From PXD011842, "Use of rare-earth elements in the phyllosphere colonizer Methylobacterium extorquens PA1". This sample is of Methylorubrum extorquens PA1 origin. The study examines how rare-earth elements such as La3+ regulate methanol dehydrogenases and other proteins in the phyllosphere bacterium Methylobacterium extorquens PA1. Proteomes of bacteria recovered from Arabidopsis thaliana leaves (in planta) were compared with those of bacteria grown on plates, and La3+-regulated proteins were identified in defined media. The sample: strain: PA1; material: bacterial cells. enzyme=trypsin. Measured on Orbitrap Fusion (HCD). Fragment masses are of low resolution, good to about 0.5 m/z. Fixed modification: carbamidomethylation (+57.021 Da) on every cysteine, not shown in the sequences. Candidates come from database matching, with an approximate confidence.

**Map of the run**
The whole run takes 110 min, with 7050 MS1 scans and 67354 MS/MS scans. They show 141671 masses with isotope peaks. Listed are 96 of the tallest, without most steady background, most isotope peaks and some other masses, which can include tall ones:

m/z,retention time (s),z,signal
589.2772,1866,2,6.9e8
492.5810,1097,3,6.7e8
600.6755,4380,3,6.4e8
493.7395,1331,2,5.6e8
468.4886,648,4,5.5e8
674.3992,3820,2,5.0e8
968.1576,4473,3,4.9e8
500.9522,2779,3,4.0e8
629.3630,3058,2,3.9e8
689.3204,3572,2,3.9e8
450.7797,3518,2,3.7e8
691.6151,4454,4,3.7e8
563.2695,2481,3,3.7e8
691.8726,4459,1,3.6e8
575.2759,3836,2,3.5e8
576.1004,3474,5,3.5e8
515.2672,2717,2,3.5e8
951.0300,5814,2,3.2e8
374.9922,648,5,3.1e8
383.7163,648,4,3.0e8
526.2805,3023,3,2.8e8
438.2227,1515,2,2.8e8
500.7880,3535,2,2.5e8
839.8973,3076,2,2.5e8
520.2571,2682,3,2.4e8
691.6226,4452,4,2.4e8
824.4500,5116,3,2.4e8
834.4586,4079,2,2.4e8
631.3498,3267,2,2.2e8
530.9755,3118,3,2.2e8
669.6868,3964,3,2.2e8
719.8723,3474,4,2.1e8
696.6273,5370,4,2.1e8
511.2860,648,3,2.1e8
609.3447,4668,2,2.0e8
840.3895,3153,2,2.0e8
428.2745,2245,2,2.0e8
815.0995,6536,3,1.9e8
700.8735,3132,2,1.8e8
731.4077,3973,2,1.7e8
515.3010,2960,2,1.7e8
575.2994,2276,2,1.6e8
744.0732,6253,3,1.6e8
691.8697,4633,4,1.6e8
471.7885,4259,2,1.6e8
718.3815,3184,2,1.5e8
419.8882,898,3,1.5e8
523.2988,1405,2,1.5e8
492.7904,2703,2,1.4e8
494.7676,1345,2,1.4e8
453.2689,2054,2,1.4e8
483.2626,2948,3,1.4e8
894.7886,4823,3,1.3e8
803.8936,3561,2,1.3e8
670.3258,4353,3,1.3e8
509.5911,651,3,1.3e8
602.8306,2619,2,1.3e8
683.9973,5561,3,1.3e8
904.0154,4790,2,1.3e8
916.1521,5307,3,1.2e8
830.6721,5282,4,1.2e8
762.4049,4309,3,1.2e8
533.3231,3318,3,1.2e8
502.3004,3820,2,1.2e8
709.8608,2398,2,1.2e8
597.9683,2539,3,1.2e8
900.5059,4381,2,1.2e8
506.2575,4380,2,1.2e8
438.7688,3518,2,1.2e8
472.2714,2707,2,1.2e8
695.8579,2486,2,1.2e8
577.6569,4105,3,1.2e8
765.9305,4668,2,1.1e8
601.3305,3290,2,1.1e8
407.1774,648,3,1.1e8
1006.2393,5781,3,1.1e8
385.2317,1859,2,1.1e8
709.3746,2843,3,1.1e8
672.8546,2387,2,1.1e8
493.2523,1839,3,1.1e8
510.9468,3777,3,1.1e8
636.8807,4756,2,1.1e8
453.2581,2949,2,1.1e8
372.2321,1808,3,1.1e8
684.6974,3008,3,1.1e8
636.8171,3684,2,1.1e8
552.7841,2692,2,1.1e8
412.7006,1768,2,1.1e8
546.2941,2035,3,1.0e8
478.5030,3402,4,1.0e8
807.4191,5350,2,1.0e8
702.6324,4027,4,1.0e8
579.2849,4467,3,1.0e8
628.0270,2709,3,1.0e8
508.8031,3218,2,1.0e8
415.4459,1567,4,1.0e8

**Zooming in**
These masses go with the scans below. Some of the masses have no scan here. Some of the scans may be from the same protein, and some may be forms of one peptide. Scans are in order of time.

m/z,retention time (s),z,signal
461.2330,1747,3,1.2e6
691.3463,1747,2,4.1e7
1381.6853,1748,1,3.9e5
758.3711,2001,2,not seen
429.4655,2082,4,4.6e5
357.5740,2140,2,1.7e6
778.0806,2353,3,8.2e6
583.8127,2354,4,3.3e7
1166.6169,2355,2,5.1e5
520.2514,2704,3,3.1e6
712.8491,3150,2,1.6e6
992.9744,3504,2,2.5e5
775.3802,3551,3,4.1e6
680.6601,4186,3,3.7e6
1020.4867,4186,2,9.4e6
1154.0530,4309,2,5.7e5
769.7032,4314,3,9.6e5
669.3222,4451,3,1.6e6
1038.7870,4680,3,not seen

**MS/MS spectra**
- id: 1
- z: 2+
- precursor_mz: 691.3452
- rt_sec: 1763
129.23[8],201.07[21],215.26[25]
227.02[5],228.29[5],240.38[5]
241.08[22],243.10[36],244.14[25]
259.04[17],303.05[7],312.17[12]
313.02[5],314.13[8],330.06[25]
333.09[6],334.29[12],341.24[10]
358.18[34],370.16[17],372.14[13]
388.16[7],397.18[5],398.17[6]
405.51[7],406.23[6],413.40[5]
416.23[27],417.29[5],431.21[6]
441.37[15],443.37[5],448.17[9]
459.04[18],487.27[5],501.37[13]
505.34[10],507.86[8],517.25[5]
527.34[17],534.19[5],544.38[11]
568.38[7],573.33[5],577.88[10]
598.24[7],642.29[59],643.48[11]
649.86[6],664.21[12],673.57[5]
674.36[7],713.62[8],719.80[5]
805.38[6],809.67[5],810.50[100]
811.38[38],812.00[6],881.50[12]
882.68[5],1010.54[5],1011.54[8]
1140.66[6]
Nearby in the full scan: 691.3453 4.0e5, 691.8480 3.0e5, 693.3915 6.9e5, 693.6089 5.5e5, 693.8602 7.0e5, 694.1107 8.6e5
Match: IEEEAPAPEPATK, confident, 99%
From: MucR family transcriptional regulator (BK022_02285, A0A1S1PA01, Methylorubrum extorquens)
Fragment matches: a2 = 215.26; b2 = 243.10; b3 = 372.14; y4-H2O = 398.17; y4 = 416.23; y4 13C = 417.29; y9++ = 441.37; b4 = 501.37; y5-H2O = 527.34; y6 = 642.29; y6 13C = 643.48; y8 = 810.50; y8 13C = 811.38; y9 = 881.50; y9 13C = 882.68; y10 = 1010.54

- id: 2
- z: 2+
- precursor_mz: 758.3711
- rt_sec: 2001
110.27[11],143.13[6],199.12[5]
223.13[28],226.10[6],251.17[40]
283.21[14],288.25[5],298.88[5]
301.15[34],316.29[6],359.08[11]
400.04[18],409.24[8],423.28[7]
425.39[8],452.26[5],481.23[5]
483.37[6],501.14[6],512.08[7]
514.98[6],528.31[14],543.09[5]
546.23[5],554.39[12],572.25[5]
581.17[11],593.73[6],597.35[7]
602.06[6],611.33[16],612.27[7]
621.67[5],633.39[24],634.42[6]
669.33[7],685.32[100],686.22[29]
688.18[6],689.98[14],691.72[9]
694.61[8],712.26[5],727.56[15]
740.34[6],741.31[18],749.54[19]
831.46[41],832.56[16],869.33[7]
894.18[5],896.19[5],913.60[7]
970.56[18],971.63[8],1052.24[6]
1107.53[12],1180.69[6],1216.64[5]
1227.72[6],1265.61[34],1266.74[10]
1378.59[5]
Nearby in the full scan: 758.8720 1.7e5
Match: HLGTHGLDPYSYR, confident, 99%
From: MucR family transcriptional regulator (BK022_02285, A0A1S1PA01, Methylorubrum extorquens)
Fragment matches: a2 = 223.13; b2 = 251.17; b4 = 409.24; y3 = 425.39; b5-H2O = 528.31; b5 = 546.23; y9++ = 554.39; y11++ = 633.39; y5 = 685.32; y5 13C = 686.22; y12++ = 689.98; prec-H2O++ = 749.54; b8 = 831.46; b8 13C = 832.56; y7 = 913.60; y8 = 970.56; y8 13C = 971.63; y9 = 1107.53; y11 = 1265.61; y11 13C = 1266.74; y12 = 1378.59

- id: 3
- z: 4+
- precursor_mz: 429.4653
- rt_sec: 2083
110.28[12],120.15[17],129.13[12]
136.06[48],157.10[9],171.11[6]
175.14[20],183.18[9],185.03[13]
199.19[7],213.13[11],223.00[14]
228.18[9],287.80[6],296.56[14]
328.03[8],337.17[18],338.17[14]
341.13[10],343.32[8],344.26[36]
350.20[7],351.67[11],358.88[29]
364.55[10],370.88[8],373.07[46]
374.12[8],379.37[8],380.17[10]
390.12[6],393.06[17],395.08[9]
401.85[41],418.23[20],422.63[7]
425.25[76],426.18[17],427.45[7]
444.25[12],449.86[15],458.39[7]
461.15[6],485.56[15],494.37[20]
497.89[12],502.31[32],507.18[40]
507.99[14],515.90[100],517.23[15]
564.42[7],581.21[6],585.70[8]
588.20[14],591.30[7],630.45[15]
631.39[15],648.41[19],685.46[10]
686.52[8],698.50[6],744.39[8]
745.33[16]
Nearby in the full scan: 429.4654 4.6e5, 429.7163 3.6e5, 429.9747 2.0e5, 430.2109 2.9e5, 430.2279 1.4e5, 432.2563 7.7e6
Match: [Carbamyl]-RHLGTHGLDPYSYR, fairly confident, 85%; or anything else, doubtful, 15%
From: MucR family transcriptional regulator (BK022_02285, A0A1S1PA01, Methylorubrum extorquens)
Fragment matches: imm. Y = 136.06; y1-H2O = 157.10; y1 = 175.14; y3++ = 213.13; b2 = 337.17; y2 = 338.17; y5++ = 343.32; b9+++ = 344.26; b6++ = 373.07; b7++ = 401.85; b8++ = 458.39; b4 = 507.18; b4 13C = 507.99; b9++ = 515.90; b10++ = 564.42; y4 = 588.20; b5-NH3 = 591.30; b6 = 745.33

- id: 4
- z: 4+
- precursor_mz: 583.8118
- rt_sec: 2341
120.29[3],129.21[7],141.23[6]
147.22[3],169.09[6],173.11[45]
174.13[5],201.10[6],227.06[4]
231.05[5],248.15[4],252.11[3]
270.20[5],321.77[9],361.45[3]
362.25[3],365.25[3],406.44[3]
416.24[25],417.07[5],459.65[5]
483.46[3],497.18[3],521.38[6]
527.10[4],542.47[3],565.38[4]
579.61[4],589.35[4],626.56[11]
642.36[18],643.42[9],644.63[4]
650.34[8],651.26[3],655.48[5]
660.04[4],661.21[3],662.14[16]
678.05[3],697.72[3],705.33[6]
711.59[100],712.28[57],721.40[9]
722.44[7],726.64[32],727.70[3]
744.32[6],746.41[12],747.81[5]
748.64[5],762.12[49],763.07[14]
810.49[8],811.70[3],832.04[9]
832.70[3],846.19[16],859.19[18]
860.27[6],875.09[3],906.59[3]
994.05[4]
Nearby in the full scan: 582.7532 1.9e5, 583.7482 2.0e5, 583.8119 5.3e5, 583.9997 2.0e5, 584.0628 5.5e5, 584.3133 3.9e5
Match: SIGLGRPGGRIEEEAPAPEPATK, fairly confident, 90%
From: MucR family transcriptional regulator (BK022_02285, A0A1S1PA01, Methylorubrum extorquens)
Fragment matches: y1 = 147.22; a2 = 173.11; b2 = 201.10; y2 = 248.15; y6++ = 321.77; y4 = 416.24; y4 13C = 417.07; y6 = 642.36; y6 13C = 643.42; b13++ = 662.14; y21+++ = 711.59; b8-NH3 = 721.40; b14++ = 726.64; b15++ = 762.12; y8 or b16++ = 810.49; b17++ = 846.19; y17++ = 875.09

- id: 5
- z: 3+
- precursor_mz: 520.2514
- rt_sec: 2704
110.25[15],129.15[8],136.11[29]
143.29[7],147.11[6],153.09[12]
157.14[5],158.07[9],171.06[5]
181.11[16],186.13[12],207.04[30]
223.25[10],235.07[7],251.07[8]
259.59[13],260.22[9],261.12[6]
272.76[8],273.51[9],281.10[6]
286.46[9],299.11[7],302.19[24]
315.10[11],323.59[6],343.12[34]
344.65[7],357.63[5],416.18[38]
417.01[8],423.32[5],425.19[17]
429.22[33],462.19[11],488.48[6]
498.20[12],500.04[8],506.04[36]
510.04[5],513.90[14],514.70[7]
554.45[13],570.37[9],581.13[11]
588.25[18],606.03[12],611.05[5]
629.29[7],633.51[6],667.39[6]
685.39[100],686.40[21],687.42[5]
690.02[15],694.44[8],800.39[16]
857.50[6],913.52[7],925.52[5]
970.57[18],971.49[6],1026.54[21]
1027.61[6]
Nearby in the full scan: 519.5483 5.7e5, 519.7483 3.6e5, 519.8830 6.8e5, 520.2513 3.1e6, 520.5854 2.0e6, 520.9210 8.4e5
Compared with scan 2, the neutral mass is about 43.00 Da heavier. The peaks in common include scan 2's y3, y5, y7, y8, y9++, y11++ and y12++.
Match: [Carbamyl]-HLGTHGLDPYSYR, fairly confident, 85%; or anything else, doubtful, 15%
From: MucR family transcriptional regulator (BK022_02285, A0A1S1PA01, Methylorubrum extorquens)
Fragment matches: imm. H = 110.25; imm. Y = 136.11; a1 = 153.09; y1-H2O = 157.14; y1-NH3 = 158.07; b1 = 181.11; b6++ = 323.59; y5++ = 343.12; y3 = 425.19; y9++ = 554.45; y4-H2O = 570.37; y4 = 588.25; y11++ = 633.51; y5-H2O = 667.39; y5 = 685.39; y5 13C = 686.40; y12++ = 690.02; y6 = 800.39; y7 = 913.52; y8 = 970.57

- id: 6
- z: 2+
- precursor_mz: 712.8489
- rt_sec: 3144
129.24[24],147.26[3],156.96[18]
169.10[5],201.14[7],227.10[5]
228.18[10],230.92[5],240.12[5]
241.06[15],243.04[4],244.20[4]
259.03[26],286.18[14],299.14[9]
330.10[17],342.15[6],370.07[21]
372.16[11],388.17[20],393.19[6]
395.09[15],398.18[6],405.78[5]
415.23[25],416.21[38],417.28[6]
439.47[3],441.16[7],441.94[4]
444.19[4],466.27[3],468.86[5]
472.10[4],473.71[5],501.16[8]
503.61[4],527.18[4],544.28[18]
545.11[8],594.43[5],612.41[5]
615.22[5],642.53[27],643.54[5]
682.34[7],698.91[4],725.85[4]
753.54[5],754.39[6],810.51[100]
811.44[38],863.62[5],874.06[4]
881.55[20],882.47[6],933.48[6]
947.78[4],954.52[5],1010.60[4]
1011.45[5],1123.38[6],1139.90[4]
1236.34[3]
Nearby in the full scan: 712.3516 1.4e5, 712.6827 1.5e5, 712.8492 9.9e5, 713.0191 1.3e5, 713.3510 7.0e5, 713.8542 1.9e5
Relative to scan 1, this peptide measures about 43.01 Da heavier. Recurring here: scan 1's y4, y6, y8, y9 and y10. Moved by the same mass: scan 1's b2 to 286.18, b3 to 415.23, b4 to 544.28.
Match: [Carbamyl]-IEEEAPAPEPATK, fairly confident, 90%
From: MucR family transcriptional regulator (BK022_02285, A0A1S1PA01, Methylorubrum extorquens)
Fragment matches: a1 or y1-H2O = 129.24; y1 = 147.26; b1 = 156.96; b2 = 286.18; y8++ = 405.78; b3 = 415.23; y4 = 416.21; y4 13C = 417.28; b4 = 544.28; b4 13C = 545.11; b5 = 615.22; y6 = 642.53; y6 13C = 643.54; y8 = 810.51; y8 13C = 811.44; y9 = 881.55; y9 13C = 882.47; y10 = 1010.60

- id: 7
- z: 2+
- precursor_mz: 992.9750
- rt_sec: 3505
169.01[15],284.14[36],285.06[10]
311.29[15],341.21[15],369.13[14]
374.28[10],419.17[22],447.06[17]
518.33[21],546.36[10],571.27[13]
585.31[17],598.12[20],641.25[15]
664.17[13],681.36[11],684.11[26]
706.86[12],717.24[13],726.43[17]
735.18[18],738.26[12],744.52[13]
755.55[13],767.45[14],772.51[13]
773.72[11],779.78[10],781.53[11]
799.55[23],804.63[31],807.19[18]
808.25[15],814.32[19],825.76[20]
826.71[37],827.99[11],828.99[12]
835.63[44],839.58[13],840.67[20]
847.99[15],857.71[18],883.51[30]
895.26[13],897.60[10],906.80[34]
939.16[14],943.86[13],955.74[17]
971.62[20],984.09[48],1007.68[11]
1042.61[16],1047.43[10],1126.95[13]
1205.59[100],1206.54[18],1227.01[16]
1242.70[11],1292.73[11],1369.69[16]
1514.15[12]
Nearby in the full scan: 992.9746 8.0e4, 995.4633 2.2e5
Match: YGLPADYPTTAPNYSAQR, fairly confident, 90%
From: a variant or close relative of MucR family transcriptional regulator (BK022_02285, A0A1S1PA01, Methylorubrum extorquens)
Fragment matches: y3 = 374.28; y15++ = 826.71; y7 = 835.63; y8 = 906.80; prec-H2O++ = 984.09; y9 = 1007.68; y11 = 1205.59; y11 13C = 1206.54

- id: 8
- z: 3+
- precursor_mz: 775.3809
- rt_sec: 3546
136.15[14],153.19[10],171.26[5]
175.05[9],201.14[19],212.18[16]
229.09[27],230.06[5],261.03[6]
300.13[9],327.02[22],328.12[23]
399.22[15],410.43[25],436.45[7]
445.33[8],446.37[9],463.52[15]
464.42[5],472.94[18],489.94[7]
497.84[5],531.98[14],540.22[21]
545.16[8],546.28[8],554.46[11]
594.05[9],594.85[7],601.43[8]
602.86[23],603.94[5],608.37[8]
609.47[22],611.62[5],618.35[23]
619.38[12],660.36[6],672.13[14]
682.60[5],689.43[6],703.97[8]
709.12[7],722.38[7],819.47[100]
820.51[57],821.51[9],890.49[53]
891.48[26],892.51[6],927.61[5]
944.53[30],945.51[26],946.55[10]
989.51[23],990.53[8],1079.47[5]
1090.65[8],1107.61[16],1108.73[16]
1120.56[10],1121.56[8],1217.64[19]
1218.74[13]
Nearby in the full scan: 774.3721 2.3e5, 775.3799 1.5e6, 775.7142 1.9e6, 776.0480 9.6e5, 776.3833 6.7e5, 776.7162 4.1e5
Match: QRYGLPNDYPMVAPNYAAQR, confident, 99%
From: MucR family transcriptional regulator (BK022_02285, A0A1S1PA01, Methylorubrum extorquens)
Fragment matches: imm. Y = 136.15; y1 = 175.05; y7++ = 410.43; y4 = 445.33; b8++ = 472.94; b9++ = 554.46; b10-H2O++ = 594.05; b5-NH3 = 601.43; b10++ = 602.86; y5 = 608.37; y11++ = 609.47; b5 = 618.35; b5 13C = 619.38; y6 = 722.38; y7 = 819.47; y7 13C = 820.51; y8 = 890.49; y8 13C = 891.48; b8-NH3 = 927.61; b8 = 944.53; y9 = 989.51; y9 13C = 990.53; a9 = 1079.47; b9 = 1107.61; y10 = 1120.56; y10 13C = 1121.56; y11 = 1217.64; y11 13C = 1218.74

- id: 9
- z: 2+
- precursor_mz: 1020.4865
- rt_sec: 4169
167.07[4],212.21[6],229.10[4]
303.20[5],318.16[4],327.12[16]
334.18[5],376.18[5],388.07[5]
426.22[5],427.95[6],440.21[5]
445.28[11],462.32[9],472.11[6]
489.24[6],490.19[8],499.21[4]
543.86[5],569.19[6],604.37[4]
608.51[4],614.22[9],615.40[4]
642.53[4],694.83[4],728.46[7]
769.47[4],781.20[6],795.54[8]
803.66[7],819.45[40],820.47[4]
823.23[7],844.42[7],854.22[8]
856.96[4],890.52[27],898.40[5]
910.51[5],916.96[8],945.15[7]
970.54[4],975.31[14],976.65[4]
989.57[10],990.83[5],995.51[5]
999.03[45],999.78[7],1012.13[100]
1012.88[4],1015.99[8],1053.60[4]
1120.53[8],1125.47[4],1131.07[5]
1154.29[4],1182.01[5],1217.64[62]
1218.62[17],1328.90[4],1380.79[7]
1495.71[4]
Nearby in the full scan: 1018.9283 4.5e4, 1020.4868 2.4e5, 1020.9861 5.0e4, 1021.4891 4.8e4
Compared with scan 8, the neutral mass is about 284.16 Da lighter. Recurring here: that scan's y4, y7, y8, y9, y10 and y11. Moved by the same mass: scan 8's b5 to 334.18 (b3 here).
Match: YGLPNDYPMVAPNYAAQR, confident, 99%
From: MucR family transcriptional regulator (BK022_02285, A0A1S1PA01, Methylorubrum extorquens)
Fragment matches: y2 = 303.20; b3 = 334.18; y4 = 445.28; a7 = 795.54; y7 = 819.45; y7 13C = 820.47; y8 = 890.52; y16++ = 910.51; y9 = 989.57; y10 = 1120.53; y11 = 1217.64; y11 13C = 1218.62; y12 = 1380.79; y13 = 1495.71

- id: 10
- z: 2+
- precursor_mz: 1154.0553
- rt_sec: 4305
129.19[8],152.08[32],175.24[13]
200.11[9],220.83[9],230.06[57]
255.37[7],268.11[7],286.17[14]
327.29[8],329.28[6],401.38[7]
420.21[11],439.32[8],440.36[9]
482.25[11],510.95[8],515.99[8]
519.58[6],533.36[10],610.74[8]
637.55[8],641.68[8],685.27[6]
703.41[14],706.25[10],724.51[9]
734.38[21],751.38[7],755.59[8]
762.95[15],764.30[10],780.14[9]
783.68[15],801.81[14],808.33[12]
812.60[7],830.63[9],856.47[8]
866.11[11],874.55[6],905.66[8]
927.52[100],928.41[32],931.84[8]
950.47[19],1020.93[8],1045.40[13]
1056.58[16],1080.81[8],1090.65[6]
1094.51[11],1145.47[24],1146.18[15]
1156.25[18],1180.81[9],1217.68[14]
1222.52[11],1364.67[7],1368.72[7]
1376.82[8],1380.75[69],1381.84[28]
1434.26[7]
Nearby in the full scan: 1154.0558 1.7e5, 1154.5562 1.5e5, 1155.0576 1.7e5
Against scan 8, this peptide measures about 17.02 Da lighter. Shared peaks include scan 8's y1 and y11. Moved by the same mass: that scan's b8 to 927.52, b9 to 1090.65.
Match: [Gln->pyro-Glu]-QRYGLPNDYPMVAPNYAAQR, fairly confident, 90%
From: MucR family transcriptional regulator (BK022_02285, A0A1S1PA01, Methylorubrum extorquens)
Fragment matches: y1 = 175.24; b2 = 268.11; y2-NH3 = 286.17; b7 = 812.60; b8 = 927.52; b8 13C = 928.41; y18++ = 1020.93; b9 = 1090.65; y11 = 1217.68; y12 = 1380.75; y12 13C = 1381.84

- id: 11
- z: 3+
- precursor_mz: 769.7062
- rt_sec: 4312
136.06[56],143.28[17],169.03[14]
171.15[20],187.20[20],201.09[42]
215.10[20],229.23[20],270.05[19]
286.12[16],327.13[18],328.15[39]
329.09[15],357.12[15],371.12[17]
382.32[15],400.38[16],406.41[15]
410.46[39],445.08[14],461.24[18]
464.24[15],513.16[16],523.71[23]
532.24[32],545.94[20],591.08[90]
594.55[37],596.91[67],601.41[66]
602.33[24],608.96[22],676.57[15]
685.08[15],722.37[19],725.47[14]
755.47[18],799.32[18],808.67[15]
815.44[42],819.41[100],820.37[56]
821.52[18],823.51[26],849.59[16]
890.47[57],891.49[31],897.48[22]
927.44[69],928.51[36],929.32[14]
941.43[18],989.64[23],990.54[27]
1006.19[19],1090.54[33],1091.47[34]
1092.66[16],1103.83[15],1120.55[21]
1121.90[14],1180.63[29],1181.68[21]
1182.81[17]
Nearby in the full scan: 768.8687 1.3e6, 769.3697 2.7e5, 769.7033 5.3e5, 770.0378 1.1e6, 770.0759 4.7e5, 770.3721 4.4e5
Relative to scan 8, this peptide measures about 17.02 Da lighter. Shared peaks include scan 8's y6, y7, y7++, y8, y9 and y10. Shifted by that mass, divided by the ion's charge: that scan's b5 to 601.41, b8 to 927.44, b8++ to 464.24, b9 to 1090.54, b9++ to 545.94.
Match: [Gln->pyro-Glu]-QRYGLPNDYPMVAPNYAAQR, confident, 99%
From: MucR family transcriptional regulator (BK022_02285, A0A1S1PA01, Methylorubrum extorquens)
Fragment matches: imm. Y = 136.06; y7++ = 410.46; b8++ = 464.24; b9++ = 545.94; b10++ = 594.55; b5 = 601.41; b5 13C = 602.33; y6 = 722.37; y7 = 819.41; y7 13C = 820.37; y8 = 890.47; y8 13C = 891.49; b8 = 927.44; b8 13C = 928.51; y9 = 989.64; b9 = 1090.54; y10 = 1120.55

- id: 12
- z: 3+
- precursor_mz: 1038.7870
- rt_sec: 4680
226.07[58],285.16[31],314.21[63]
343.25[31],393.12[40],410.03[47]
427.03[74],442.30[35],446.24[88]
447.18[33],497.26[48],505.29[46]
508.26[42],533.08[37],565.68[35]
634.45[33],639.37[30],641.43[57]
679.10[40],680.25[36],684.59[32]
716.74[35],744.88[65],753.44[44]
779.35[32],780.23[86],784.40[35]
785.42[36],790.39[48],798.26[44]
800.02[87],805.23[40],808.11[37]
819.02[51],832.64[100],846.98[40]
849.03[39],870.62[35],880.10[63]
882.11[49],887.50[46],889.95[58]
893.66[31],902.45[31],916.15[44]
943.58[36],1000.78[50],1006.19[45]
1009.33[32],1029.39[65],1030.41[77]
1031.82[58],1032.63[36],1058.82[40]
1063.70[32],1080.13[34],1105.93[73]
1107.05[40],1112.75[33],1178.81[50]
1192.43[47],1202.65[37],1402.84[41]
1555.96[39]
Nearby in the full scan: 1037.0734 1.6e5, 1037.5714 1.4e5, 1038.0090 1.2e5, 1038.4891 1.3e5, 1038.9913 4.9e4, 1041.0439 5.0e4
Match: not identified

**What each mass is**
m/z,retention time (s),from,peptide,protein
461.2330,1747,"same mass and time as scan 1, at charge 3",IEEEAPAPEPATK,MucR family transcriptional regulator (A0A1S1PA01)
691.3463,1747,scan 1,IEEEAPAPEPATK,MucR family transcriptional regulator (A0A1S1PA01)
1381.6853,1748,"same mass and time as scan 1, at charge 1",IEEEAPAPEPATK,MucR family transcriptional regulator (A0A1S1PA01)
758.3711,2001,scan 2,HLGTHGLDPYSYR,MucR family transcriptional regulator (A0A1S1PA01)
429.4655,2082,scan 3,[Carbamyl]-RHLGTHGLDPYSYR,MucR family transcriptional regulator (A0A1S1PA01)
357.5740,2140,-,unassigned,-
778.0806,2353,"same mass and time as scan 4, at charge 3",SIGLGRPGGRIEEEAPAPEPATK,MucR family transcriptional regulator (A0A1S1PA01)
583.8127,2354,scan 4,SIGLGRPGGRIEEEAPAPEPATK,MucR family transcriptional regulator (A0A1S1PA01)
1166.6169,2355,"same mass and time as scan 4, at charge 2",SIGLGRPGGRIEEEAPAPEPATK,MucR family transcriptional regulator (A0A1S1PA01)
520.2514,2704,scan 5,[Carbamyl]-HLGTHGLDPYSYR,MucR family transcriptional regulator (A0A1S1PA01)
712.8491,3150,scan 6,[Carbamyl]-IEEEAPAPEPATK,MucR family transcriptional regulator (A0A1S1PA01)
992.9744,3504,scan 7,YGLPADYPTTAPNYSAQR,a variant or close relative of MucR family transcriptional regulator (A0A1S1PA01)
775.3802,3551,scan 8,QRYGLPNDYPMVAPNYAAQR,MucR family transcriptional regulator (A0A1S1PA01)
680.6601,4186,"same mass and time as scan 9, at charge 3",YGLPNDYPMVAPNYAAQR,MucR family transcriptional regulator (A0A1S1PA01)
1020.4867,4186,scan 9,YGLPNDYPMVAPNYAAQR,MucR family transcriptional regulator (A0A1S1PA01)
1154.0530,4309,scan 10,[Gln->pyro-Glu]-QRYGLPNDYPMVAPNYAAQR,MucR family transcriptional regulator (A0A1S1PA01)
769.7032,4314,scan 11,[Gln->pyro-Glu]-QRYGLPNDYPMVAPNYAAQR,MucR family transcriptional regulator (A0A1S1PA01)
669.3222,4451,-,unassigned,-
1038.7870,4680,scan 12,unassigned,-

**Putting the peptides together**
- Scans 1, 2, 3, 4, 5, 6, 7, 8, 9, 10 and 11: 7 peptides of MucR family transcriptional regulator (BK022_02285, A0A1S1PA01, Methylorubrum extorquens) or of its close relatives.